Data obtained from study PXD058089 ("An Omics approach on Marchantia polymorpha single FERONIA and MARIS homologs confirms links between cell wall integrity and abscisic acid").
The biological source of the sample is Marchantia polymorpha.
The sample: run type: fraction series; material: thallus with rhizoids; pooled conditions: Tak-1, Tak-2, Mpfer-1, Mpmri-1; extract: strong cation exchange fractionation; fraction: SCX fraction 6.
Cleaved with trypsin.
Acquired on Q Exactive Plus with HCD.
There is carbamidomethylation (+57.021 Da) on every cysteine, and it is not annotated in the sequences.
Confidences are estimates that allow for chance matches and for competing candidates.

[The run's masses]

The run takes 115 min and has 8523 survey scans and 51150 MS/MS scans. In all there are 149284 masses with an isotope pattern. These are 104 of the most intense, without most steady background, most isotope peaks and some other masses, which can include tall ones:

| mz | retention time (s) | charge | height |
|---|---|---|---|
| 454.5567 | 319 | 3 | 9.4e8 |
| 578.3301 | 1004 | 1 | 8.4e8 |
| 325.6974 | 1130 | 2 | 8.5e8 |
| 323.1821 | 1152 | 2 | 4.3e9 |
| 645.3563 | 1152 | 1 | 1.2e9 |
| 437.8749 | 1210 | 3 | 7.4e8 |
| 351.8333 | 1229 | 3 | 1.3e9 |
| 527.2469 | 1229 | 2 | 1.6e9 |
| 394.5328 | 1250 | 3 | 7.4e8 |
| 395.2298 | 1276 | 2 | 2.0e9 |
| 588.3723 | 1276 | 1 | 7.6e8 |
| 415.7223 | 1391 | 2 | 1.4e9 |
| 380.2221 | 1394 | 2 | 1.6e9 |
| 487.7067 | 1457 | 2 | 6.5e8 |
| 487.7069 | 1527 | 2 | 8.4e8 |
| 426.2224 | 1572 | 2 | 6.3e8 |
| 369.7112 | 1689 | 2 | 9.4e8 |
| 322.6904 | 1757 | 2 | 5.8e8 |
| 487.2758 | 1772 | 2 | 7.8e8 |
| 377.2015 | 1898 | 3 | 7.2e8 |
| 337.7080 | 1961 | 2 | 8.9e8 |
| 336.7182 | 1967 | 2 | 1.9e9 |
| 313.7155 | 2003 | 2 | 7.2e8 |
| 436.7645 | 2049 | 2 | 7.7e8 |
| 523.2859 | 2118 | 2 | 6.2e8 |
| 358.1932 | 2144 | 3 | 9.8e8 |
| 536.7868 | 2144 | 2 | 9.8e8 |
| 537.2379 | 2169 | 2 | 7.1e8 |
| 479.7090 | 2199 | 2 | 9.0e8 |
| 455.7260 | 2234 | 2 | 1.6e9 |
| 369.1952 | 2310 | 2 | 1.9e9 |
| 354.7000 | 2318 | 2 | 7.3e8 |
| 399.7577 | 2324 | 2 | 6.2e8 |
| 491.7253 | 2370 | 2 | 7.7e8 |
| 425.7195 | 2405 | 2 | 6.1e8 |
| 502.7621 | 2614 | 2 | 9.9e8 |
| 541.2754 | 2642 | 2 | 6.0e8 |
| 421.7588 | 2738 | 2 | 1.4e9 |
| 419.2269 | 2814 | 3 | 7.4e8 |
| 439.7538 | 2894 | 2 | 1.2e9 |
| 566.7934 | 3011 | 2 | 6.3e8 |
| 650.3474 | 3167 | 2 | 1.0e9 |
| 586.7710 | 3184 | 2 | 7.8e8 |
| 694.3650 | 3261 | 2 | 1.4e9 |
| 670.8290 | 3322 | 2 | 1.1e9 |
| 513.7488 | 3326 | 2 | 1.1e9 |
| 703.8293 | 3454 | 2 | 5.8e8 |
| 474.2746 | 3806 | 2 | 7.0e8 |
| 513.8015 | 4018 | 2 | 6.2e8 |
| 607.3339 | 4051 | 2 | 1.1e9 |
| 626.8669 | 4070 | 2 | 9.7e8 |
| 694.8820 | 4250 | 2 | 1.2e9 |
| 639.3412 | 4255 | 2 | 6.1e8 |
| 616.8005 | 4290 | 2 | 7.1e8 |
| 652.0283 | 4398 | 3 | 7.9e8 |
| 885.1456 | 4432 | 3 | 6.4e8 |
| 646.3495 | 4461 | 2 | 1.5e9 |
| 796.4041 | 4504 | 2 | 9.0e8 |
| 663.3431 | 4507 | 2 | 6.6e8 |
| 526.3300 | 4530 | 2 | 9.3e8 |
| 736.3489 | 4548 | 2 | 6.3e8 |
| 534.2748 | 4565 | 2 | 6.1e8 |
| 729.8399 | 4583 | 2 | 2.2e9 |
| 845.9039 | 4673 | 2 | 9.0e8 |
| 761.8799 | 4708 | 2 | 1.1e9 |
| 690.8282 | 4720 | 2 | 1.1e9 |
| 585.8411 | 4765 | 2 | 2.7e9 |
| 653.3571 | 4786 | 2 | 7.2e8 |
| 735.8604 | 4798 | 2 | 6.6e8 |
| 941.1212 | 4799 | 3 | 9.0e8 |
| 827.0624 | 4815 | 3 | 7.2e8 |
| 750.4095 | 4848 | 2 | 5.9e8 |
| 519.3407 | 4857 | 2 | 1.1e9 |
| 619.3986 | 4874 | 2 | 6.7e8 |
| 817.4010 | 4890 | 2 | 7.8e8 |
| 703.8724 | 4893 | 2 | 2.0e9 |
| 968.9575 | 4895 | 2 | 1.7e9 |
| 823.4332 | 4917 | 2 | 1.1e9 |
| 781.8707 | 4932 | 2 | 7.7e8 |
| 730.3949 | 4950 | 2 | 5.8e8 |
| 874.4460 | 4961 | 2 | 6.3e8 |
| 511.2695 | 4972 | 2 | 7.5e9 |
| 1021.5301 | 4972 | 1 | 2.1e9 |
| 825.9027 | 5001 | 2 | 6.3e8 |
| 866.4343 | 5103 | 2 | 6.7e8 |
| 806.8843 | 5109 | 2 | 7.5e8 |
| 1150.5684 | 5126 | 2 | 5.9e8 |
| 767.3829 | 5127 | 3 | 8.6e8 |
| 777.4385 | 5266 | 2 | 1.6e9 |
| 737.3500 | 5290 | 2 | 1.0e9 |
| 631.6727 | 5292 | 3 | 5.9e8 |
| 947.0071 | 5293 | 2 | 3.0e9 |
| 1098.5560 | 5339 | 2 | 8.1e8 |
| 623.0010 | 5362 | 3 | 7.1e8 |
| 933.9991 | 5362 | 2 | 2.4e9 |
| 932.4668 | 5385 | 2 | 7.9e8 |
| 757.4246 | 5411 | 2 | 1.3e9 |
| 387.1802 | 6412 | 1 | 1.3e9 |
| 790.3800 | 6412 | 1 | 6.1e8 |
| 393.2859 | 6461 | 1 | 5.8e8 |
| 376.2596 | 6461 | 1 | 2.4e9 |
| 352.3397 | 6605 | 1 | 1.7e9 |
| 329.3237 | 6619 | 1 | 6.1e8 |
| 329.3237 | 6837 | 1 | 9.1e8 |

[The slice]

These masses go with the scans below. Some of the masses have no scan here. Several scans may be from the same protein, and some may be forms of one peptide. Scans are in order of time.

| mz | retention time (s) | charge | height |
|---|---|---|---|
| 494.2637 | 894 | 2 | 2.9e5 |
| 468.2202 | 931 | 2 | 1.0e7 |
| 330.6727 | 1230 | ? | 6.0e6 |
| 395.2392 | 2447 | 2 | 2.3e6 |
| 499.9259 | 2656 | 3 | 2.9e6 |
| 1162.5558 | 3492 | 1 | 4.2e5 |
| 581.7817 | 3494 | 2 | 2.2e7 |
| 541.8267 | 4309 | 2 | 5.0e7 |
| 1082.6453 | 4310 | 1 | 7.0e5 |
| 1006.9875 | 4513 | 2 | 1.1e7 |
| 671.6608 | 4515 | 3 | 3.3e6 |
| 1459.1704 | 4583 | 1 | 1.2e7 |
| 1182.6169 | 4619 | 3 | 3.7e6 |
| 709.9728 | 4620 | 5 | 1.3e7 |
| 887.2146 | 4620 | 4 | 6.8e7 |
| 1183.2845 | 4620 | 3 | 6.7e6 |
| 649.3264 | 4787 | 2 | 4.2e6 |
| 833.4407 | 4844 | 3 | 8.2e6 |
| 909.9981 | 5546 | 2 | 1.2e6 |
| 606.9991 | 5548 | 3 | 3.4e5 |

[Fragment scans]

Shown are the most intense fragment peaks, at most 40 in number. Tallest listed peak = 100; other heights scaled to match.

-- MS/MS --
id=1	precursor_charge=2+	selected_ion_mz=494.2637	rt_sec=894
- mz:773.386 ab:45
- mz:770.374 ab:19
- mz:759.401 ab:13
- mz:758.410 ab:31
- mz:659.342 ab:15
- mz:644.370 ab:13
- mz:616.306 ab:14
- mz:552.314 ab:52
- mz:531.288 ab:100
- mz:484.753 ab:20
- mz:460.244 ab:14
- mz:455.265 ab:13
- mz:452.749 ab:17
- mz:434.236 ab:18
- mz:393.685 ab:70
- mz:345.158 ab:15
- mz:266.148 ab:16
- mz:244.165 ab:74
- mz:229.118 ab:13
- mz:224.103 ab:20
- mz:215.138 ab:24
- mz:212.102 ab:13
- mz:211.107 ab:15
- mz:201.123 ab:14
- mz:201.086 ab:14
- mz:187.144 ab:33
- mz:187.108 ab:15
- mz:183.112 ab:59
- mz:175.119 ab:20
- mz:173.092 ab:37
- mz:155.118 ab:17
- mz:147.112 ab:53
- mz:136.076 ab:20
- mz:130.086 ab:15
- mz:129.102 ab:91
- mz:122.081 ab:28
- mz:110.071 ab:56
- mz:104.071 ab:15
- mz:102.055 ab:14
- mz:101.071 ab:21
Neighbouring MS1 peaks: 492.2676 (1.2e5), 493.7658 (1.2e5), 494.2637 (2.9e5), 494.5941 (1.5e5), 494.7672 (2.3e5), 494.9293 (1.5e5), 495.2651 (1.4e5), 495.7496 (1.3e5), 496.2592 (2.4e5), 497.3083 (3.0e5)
Peak labels:
y1 +R	175.119
y4 +GTT	434.236
y5 +P	531.288
y5++	266.148
y7 +GA	659.342
y8 +N	773.386
b2 +LT	215.138
a2	187.144
Call: LTNGAPGTTR
Probability: 0.98

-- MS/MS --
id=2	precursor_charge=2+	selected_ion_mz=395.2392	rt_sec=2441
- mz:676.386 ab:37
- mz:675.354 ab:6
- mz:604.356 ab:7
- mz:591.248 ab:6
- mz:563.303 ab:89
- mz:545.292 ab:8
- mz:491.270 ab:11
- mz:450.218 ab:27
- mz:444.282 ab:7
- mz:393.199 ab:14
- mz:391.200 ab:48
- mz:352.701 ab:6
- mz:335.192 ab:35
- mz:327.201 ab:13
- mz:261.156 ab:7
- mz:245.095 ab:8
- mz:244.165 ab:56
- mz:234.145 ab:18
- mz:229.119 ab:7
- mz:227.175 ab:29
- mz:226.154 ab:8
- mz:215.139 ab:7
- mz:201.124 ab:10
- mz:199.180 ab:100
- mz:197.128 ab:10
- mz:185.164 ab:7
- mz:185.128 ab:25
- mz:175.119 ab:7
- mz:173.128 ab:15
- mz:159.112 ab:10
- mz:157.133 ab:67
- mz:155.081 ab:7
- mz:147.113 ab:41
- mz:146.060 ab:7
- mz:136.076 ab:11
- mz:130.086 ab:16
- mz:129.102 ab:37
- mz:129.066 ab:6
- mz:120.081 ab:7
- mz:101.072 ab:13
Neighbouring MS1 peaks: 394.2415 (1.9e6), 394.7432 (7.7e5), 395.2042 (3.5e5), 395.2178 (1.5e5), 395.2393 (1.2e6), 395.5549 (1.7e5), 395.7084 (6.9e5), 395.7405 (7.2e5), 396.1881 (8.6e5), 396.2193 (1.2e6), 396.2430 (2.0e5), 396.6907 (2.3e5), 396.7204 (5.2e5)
Peak labels:
y1 +K	147.113
y2 +S	234.145
y3 +T	335.192
y4 +D	450.218
y5 +I	563.303
y6 +L	676.386
b2 +LL	227.175
y1-H2O	129.102
y1-NH3	130.086
y5-H2O	545.292
a2	199.180
int. ID-CO	201.124
int. ID	229.119
Call: LLIDTSK
Probability: 0.50
Alternatives: LILDTSK (confidence 0.50)

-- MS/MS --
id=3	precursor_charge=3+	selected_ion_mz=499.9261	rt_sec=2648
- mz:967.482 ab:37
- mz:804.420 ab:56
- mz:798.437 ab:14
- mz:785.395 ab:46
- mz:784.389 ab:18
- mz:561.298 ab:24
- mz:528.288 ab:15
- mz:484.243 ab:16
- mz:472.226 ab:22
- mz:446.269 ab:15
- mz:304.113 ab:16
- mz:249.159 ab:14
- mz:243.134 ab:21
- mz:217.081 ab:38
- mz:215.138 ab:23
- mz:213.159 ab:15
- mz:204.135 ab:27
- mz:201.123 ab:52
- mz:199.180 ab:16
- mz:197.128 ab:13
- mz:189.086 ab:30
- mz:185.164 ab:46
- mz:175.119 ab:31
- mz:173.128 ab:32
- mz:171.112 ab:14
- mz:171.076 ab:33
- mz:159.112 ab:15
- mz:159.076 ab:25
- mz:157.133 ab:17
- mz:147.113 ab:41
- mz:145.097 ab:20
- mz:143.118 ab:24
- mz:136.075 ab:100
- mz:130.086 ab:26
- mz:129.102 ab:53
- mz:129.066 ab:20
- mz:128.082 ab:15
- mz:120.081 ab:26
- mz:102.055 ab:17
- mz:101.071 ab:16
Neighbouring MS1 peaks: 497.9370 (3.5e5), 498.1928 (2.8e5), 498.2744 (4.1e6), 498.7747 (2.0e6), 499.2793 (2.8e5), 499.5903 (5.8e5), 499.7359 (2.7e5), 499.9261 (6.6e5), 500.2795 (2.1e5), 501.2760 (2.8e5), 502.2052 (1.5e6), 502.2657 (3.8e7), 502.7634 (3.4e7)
Peak labels:
y1 +K	147.113
y4 +NGK	446.269
y5 +D	561.298
y8 +GSV	804.420
y9 +Y	967.482
y9++	484.243
b2 +TD	217.081
b3 +S	304.113
y1-H2O	129.102
y1-NH3	130.086
a2	189.086
imm. Y	136.075
Call: TDSLLYGSVDNGKK as its M+1 isotope
Probability: 0.99

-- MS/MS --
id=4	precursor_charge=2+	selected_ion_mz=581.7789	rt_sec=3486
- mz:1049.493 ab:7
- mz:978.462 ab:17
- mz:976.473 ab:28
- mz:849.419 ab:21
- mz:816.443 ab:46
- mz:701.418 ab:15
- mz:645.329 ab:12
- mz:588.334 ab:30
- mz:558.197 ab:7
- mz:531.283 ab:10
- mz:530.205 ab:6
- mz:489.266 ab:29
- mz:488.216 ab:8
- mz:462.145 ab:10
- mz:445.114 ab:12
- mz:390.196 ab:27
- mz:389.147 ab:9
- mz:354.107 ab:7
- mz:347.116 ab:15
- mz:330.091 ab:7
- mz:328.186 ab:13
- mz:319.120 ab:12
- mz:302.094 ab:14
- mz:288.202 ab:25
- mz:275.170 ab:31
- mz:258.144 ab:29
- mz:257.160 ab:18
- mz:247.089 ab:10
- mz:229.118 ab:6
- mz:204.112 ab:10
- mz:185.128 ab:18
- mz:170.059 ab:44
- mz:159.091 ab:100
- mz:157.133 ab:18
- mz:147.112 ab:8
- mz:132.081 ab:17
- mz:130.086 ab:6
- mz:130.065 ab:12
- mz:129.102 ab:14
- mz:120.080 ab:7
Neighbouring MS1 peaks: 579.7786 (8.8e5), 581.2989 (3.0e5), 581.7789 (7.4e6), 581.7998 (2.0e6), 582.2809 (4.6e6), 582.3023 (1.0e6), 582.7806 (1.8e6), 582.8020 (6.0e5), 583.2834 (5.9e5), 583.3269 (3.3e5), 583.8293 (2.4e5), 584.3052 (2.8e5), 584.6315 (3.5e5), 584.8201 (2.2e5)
Peak labels:
y1 +K	147.112
y2 +Q	275.170
y3 +D	390.196
y4 +V	489.266
y5 +V	588.334
y6 +I	701.418
y7 +D	816.443
y8 +C	976.473
b2 +WC	347.116
b3 +D	462.145
y1-H2O	129.102
y1-NH3	130.086
y2-H2O	257.160
y2-NH3	258.144
a2	319.120
int. DI	229.118
int. DIV	328.186
int. CDI	389.147
int. CDIV	488.216
imm. W	159.091
Call: WCDIVVDQK
Probability: 0.90
Likely interfering peptide: LAEGFNGADLR (2+, m/z 581.80): b2 185.128, y2 288.202, y5 531.283, y6 645.329, y8 849.419, y9 978.462, y10 1049.493

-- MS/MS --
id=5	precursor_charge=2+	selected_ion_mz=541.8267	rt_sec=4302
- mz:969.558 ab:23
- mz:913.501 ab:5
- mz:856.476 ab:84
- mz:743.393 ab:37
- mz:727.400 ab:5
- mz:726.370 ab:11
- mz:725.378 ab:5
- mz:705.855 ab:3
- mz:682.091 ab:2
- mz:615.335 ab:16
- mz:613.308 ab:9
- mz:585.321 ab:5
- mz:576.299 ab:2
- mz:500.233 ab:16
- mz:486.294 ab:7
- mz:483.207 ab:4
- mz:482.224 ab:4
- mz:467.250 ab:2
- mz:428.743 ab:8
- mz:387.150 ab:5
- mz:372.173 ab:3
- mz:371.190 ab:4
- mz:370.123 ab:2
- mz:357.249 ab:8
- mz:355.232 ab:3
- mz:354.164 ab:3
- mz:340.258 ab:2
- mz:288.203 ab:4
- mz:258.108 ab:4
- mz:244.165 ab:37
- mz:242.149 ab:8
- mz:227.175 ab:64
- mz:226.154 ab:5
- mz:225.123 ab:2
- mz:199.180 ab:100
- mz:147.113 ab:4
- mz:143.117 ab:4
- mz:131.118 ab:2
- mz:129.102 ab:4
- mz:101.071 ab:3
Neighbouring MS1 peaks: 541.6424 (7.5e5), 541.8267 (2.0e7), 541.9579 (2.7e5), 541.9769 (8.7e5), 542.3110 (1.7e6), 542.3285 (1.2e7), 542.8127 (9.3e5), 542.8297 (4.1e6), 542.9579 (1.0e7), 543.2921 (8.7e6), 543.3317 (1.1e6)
Peak labels:
y1 +K	147.113
y2 +P	244.165
y3 +L	357.249
y4 +E	486.294
y5 +E	615.335
y6 +Q	743.393
y7 +L	856.476
y7++	428.743
y8 +L	969.558
b2 +IL	227.175
b3 +L	340.258
y1-H2O	129.102
y2-H2O	226.154
y6-H2O	725.378
y6-NH3	726.370
a2	199.180
int. LQ	242.149
int. QE	258.108
int. EEL-H2O	354.164
int. LLQ	355.232
int. LQE	371.190
int. EEL	372.173
int. QEE	387.150
int. LQEE	500.233
imm. Q	101.071
Call: ILLQEELPK
Probability: 0.99

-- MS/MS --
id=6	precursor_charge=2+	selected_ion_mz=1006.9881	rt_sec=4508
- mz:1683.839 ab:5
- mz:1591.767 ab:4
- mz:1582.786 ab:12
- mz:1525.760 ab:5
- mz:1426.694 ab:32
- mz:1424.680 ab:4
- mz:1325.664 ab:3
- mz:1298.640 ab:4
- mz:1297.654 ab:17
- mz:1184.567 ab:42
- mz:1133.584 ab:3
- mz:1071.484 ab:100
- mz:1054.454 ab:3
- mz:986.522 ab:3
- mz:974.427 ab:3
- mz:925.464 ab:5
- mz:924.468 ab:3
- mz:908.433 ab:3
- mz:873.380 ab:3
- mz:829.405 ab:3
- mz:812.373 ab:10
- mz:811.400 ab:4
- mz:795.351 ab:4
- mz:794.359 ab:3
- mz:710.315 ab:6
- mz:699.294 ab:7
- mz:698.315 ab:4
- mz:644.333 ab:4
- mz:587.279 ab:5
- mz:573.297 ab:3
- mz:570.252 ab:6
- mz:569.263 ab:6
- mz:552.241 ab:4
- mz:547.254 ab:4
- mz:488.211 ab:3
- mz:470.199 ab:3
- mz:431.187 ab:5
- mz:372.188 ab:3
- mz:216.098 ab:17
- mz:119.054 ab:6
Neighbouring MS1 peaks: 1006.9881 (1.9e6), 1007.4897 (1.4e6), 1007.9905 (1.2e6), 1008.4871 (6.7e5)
Peak labels:
y5	547.254
y6 +Y	710.315
y7 +Y	873.380
y8 +T	974.427
y9 +P	1071.484
y10 +L	1184.567
y11 +I	1297.654
y12 +E	1426.694
y13 +V	1525.760
y14 +G	1582.786
y15 +T	1683.839
b2 +NT	216.098
b4 +NT	431.187
b5 +G	488.211
b6 +V	587.279
b8 +EI	829.405
y9-NH3	1054.454
b5-H2O	470.199
b6-H2O	569.263
b6-NH3	570.252
b7-H2O	698.315
b7-NH3	699.294
b8-H2O	811.400
b8-NH3	812.373
b9-H2O	924.468
b9-NH3	925.464
int. NTGV	372.188
Call: NTNTGVEILPTYYNNGSR
Probability: 0.99

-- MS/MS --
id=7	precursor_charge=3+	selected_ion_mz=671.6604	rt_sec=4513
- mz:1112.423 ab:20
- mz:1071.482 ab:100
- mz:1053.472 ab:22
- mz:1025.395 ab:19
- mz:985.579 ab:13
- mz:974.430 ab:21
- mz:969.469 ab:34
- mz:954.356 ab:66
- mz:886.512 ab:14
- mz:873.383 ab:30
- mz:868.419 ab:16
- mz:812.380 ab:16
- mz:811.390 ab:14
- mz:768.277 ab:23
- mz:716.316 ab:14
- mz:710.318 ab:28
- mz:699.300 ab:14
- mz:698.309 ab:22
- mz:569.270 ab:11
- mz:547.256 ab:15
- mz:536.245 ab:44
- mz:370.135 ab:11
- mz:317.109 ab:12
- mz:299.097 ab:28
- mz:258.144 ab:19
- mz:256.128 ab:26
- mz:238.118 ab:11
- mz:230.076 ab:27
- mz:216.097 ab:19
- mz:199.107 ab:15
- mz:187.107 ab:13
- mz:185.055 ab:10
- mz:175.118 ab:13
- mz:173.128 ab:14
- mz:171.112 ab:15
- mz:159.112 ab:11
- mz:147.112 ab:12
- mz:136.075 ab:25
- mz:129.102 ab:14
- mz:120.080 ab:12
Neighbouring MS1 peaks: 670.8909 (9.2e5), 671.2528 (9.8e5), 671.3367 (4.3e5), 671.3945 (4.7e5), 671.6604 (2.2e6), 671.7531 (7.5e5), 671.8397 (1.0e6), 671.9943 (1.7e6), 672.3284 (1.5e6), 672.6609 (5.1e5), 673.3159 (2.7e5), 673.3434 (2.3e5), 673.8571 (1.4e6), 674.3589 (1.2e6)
The same neutral mass as scan 6, at another charge and at about the same time. Shared peaks include that scan's b2, y5, y6, y7, y8 and y9.
Peak labels:
y1 +R	175.118
y5	547.256
y6 +Y	710.318
y7 +Y	873.383
y8 +T	974.430
y9 +P	1071.482
y9++	536.245
b2 +NT	216.097
b7	716.316
y9-H2O	1053.472
b6-H2O	569.270
b7-H2O	698.309
b8-H2O	811.390
b8-NH3	812.380
int. PT-CO	171.112
int. PT	199.107
int. TGV	258.144
imm. Y	136.075
Call: NTNTGVEILPTYYNNGSR
Probability: 0.90

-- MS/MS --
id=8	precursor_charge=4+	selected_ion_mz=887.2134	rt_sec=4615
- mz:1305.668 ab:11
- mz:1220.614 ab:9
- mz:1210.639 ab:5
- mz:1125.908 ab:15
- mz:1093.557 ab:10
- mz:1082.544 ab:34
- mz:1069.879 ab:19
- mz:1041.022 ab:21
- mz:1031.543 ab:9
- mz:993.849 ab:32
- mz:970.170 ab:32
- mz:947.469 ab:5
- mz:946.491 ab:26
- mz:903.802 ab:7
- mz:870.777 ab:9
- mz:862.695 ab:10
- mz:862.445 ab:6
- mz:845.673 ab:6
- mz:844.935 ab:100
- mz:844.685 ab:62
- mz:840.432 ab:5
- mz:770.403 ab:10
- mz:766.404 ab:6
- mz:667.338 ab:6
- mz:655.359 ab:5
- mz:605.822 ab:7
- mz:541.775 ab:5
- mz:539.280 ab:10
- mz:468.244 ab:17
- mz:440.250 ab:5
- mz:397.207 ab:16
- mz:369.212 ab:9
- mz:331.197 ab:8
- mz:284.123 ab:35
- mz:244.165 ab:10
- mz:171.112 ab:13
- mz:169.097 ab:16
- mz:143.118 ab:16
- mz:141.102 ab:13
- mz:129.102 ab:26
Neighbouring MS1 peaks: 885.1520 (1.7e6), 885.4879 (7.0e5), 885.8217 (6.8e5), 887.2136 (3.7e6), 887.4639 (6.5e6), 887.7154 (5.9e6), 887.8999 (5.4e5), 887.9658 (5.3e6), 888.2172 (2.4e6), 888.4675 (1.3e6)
Peak labels:
y2 +PK	244.165
y3 +S	331.197
y7	770.403
y10 +PSQ	1082.544
y10++	541.775
y11 +K	1210.639
y11++	605.822
y12++ +V	655.359
y19++	1041.022
y23++	1220.614
y25++ +GL	1305.668
y25+++	870.777
y26+++ +V	903.802
y29+++ +AGA	970.170
y30+++ +A	993.849
y31+++ +L	1031.543
y32+++ +D	1069.879
y33+++ +A	1093.557
y34+++ +P	1125.908
y34++++	844.685
y35++++ +A	862.445
b2 +VA	171.112
b9	766.404
y1-H2O	129.102
a2	143.118
int. AP-CO	141.102
int. AP	169.097
int. PAD	284.123
int. PADL	397.207
int. PADLA	468.244
int. PADLAA	539.280
y34++++ isotope	844.935
y35++++ isotope	862.695
Call: VAPADLAAGAVGLSSGKPETVDTEVKPSQNPEVSPK
Probability: 0.99

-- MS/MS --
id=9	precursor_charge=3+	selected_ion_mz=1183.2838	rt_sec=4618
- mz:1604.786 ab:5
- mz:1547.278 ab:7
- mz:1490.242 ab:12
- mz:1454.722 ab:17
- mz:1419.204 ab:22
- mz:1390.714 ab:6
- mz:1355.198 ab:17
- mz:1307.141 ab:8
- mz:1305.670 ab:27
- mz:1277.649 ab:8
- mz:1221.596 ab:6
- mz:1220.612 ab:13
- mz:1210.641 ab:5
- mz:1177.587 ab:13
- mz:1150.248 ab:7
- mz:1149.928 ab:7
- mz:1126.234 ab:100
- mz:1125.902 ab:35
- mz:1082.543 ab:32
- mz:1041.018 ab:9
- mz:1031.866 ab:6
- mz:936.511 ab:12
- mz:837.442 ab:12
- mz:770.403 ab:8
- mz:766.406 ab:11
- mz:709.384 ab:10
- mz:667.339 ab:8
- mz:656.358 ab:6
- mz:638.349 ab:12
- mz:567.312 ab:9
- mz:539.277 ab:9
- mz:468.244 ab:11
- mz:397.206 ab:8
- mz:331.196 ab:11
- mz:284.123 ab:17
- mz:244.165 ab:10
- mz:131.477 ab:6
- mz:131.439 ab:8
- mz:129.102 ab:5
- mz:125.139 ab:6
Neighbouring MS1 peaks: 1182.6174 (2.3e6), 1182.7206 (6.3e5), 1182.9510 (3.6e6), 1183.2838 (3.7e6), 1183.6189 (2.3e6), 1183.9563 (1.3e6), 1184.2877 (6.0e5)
Peak labels:
y2 +PK	244.165
y3 +S	331.196
y6 +PEV	656.358
y7 +N	770.403
y10 +PSQ	1082.543
y11 +K	1210.641
y19++	1041.018
y23++	1220.612
y25++ +GL	1305.670
y26++ +V	1355.198
y27++ +A	1390.714
y34+++	1125.902
b6	567.312
b7 +A	638.349
b8 +A	709.384
b9 +G	766.406
b10 +A	837.442
b11 +V	936.511
y1-H2O	129.102
int. PAD	284.123
int. PADL	397.206
int. PADLA	468.244
int. PADLAA	539.277
y34+++ isotope	1126.234
Call: VAPADLAAGAVGLSSGKPETVDTEVKPSQNPEVSPK as its M+2 isotope
Probability: 0.90

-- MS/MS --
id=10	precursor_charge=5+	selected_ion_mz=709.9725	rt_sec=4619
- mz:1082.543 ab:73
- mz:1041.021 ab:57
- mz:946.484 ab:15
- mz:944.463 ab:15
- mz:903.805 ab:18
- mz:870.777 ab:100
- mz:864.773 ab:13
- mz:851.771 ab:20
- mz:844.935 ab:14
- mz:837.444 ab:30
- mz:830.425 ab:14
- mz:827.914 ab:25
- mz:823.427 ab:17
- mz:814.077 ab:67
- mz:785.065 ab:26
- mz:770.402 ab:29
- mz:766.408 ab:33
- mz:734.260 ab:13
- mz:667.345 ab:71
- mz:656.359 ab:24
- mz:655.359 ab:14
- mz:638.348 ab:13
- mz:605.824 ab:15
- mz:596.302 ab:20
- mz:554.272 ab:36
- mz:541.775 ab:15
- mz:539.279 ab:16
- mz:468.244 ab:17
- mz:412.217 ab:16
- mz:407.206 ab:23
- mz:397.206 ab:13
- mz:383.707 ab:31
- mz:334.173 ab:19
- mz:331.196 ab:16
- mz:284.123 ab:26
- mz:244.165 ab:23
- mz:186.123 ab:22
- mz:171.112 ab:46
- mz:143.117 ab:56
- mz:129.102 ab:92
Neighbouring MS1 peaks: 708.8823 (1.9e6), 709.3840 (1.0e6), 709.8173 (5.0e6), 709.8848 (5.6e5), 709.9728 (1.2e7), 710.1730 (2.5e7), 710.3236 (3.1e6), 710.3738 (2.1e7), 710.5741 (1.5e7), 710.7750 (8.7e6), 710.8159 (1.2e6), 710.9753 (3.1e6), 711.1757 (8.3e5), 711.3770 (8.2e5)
Same neutral mass as scan 8, at another charge and at about the same time. Recurring here: that scan's y7, y10, y10++, y11++, y12++, y19++, y25+++ and y26+++.
Peak labels:
y2 +PK	244.165
y3 +S	331.196
y6 +PEV	656.359
y7 +N	770.402
y10 +PSQ	1082.543
y10++	541.775
y11++ +K	605.824
y12++ +V	655.359
y15++ +DTE	827.914
y19++	1041.021
y22+++ +SGK	785.065
y23+++ +S	814.077
y24+++ +L	851.771
y25+++ +G	870.777
y26+++ +V	903.805
y28+++ +GA	946.484
b2 +VA	171.112
b7	638.348
b9 +AG	766.408
b10 +A	837.444
y1-H2O	129.102
a2	143.117
int. GK	186.123
int. PAD	284.123
int. PADL	397.206
int. GKPE	412.217
int. PADLA	468.244
int. PADLAA	539.279
Call: VAPADLAAGAVGLSSGKPETVDTEVKPSQNPEVSPK
Probability: 0.99

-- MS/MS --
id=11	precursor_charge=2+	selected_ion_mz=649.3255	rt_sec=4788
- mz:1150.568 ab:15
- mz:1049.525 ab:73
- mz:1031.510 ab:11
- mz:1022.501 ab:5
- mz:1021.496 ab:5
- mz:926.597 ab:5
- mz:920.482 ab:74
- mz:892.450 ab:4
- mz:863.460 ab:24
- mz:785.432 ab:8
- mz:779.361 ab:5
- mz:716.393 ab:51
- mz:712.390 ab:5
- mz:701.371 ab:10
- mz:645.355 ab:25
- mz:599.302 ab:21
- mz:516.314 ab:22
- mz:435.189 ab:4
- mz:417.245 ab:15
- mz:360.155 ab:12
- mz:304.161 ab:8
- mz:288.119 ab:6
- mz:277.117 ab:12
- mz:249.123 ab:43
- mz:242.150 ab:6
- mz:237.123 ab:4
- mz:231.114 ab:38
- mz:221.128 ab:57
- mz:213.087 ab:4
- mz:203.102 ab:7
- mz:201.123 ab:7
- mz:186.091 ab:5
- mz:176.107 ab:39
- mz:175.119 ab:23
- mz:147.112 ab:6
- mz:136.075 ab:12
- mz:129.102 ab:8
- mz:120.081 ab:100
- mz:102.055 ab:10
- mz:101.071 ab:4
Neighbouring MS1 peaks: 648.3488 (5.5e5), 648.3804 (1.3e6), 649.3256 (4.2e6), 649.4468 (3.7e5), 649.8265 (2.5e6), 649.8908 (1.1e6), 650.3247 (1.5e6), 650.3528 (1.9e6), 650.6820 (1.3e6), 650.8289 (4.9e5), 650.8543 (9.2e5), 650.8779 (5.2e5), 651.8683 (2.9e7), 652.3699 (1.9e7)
Peak labels:
y1 +R	175.119
y2 +E	304.161
y3 +L	417.245
y4 +V	516.314
y5 +E	645.355
y6 +A	716.393
y7 +F	863.460
y8 +G	920.482
y9 +E	1049.525
y10 +T	1150.568
b2 +FT	249.123
b4 +EG	435.189
y9-H2O	1031.510
b2-H2O	231.114
b3-H2O	360.155
a2	221.128
int. TEG	288.119
imm. E	102.055
imm. F	120.081
Call: FTEGFAEVLER
Probability: 0.99

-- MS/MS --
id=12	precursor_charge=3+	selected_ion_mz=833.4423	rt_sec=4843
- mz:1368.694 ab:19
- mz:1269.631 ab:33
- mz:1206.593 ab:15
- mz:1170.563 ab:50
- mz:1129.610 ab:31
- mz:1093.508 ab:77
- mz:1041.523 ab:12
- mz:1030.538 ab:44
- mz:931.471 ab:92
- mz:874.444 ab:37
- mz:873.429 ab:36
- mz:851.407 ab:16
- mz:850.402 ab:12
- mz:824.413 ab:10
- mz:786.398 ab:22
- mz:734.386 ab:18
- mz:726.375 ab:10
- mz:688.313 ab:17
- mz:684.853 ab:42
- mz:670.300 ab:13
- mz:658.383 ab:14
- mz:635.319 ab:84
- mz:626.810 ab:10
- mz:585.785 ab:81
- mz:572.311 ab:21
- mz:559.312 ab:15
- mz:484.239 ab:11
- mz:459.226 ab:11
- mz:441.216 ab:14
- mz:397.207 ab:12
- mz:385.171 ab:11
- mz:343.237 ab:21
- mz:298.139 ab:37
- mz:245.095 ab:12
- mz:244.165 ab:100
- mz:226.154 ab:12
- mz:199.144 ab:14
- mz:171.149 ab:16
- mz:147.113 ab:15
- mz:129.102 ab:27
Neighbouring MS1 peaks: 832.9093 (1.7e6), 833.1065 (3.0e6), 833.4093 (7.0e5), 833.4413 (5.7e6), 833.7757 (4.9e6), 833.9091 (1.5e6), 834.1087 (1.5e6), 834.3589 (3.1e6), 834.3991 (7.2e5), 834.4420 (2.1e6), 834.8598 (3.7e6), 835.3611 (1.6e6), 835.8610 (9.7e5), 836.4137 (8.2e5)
Peak labels:
y1 +K	147.113
y2 +P	244.165
y3 +V	343.237
y5 +SE	559.312
y6 +V	658.383
y8 +SE	874.444
y9 +G	931.471
y10 +V	1030.538
y11 +V	1129.610
b7	786.398
b8 +S	873.429
b10 +PA	1041.523
b11 +E	1170.563
b11++	585.785
b12 +V	1269.631
b12++	635.319
b13 +V	1368.694
b13++	684.853
b14++ +V	734.386
y1-H2O	129.102
y2-H2O	226.154
b6-NH3	670.300
b12-NH3++	626.810
int. VV-CO	171.149
int. VV	199.144
int. PAE	298.139
int. SPAE	385.171
int. PAEV	397.207
Call: KVETNDVSPAEVVVVGSEVSEVPK as its M+1 isotope
Probability: 0.99

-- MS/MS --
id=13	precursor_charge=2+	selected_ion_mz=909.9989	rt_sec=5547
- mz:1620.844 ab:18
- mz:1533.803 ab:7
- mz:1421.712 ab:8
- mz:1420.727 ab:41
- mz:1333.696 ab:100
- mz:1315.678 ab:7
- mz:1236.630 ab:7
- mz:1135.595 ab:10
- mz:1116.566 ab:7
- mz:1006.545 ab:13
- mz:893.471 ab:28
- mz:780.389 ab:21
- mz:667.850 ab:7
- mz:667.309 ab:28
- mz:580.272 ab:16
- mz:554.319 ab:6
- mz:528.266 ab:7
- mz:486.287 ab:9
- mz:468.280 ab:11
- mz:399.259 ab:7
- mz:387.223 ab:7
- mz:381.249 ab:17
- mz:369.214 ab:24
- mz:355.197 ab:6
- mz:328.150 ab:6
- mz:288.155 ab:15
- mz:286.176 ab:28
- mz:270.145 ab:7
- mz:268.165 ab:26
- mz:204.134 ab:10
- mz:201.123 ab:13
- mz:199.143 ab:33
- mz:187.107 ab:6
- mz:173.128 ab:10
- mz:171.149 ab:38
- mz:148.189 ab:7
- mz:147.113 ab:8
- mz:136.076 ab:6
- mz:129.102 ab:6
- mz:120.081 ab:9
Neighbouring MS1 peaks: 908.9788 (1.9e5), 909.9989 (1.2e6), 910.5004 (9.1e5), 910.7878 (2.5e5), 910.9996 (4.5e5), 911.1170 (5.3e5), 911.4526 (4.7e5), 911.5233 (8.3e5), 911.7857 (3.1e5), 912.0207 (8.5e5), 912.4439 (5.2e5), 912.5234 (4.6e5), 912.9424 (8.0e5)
Peak labels:
y1 +K	147.113
y2 +G	204.134
y6	580.272
y7 +S	667.309
y8 +L	780.389
y9 +L	893.471
y10 +I	1006.545
y11 +E	1135.595
y12 +T	1236.630
y13 +P	1333.696
y14 +S	1420.727
y15 +L	1533.803
y16 +S	1620.844
b2 +VV	199.143
b3 +S	286.176
b4 +L	399.259
b5 +S	486.287
y1-H2O	129.102
y2-NH3	187.107
y13-H2O	1315.678
b3-H2O	268.165
b4-H2O	381.249
b5-H2O	468.280
a2	171.149
int. SL-CO	173.128
int. SL	201.123
int. SLS-H2O	270.145
int. SLS	288.155
int. PTE	328.150
int. VSLS	387.223
int. PTEIL	554.319
imm. F	120.081
Call: VVSLSPTEILLSGGFDGK
Probability: 0.99

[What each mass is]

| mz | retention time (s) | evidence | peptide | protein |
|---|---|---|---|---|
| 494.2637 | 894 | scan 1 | LTNGAPGTTR | Guanylate kinase 1 (A0A176VRJ8) |
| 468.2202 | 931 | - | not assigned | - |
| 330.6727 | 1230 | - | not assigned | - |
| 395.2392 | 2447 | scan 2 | LLIDTSK (I or L uncertain) | Guanylate kinase 1 (A0A176VRJ8) |
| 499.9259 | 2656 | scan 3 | TDSLLYGSVDNGKK as its M+1 isotope | Clu domain-containing protein (A0AAF6BQ08) |
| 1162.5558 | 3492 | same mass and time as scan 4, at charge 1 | WCDIVVDQK | Uncharacterized protein (A0AAF6AT40) |
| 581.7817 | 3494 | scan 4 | WCDIVVDQK | Uncharacterized protein (A0AAF6AT40) |
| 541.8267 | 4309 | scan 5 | ILLQEELPK | Clu domain-containing protein (A0AAF6BQ08) |
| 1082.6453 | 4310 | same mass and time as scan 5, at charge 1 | ILLQEELPK | Clu domain-containing protein (A0AAF6BQ08) |
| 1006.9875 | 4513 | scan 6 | NTNTGVEILPTYYNNGSR | Uncharacterized protein (A0AAF6AT40) |
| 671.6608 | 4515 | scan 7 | NTNTGVEILPTYYNNGSR | Uncharacterized protein (A0AAF6AT40) |
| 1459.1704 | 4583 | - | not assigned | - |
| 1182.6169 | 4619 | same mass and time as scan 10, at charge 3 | VAPADLAAGAVGLSSGKPETVDTEVKPSQNPEVSPK | Clu domain-containing protein (A0AAF6BQ08) |
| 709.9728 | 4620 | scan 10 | VAPADLAAGAVGLSSGKPETVDTEVKPSQNPEVSPK | Clu domain-containing protein (A0AAF6BQ08) |
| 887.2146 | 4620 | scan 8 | VAPADLAAGAVGLSSGKPETVDTEVKPSQNPEVSPK | Clu domain-containing protein (A0AAF6BQ08) |
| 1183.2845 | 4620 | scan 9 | VAPADLAAGAVGLSSGKPETVDTEVKPSQNPEVSPK as its M+2 isotope | Clu domain-containing protein (A0AAF6BQ08) |
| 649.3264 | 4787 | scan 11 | FTEGFAEVLER | Clu domain-containing protein (A0AAF6BQ08) |
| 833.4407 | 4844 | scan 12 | KVETNDVSPAEVVVVGSEVSEVPK as its M+1 isotope | Clu domain-containing protein (A0AAF6BQ08) |
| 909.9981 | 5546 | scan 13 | VVSLSPTEILLSGGFDGK | Guanylate kinase 1 (A0A176VRJ8) |
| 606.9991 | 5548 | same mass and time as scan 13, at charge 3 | VVSLSPTEILLSGGFDGK | Guanylate kinase 1 (A0A176VRJ8) |

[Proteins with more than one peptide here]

- Scans 1, 2 and 13: 3 peptides of Guanylate kinase 1 (AXG93_4697s1230, A0A176VRJ8). These scans cover residues 507-523 and 554-571 of its 586 residues.
- Scans 3, 5, 8, 9, 10, 11 and 12: 5 peptides of Clu domain-containing protein (Mp_6g08800, A0AAF6BQ08). These scans cover residues 20-55, 362-372, 532-555, 639-652 and 759-767 of its 1500 residues.
- Scans 4, 6 and 7: 2 peptides of Uncharacterized protein (Mp_1g22410, A0AAF6AT40). These scans cover residues 74-100 of its 140 residues.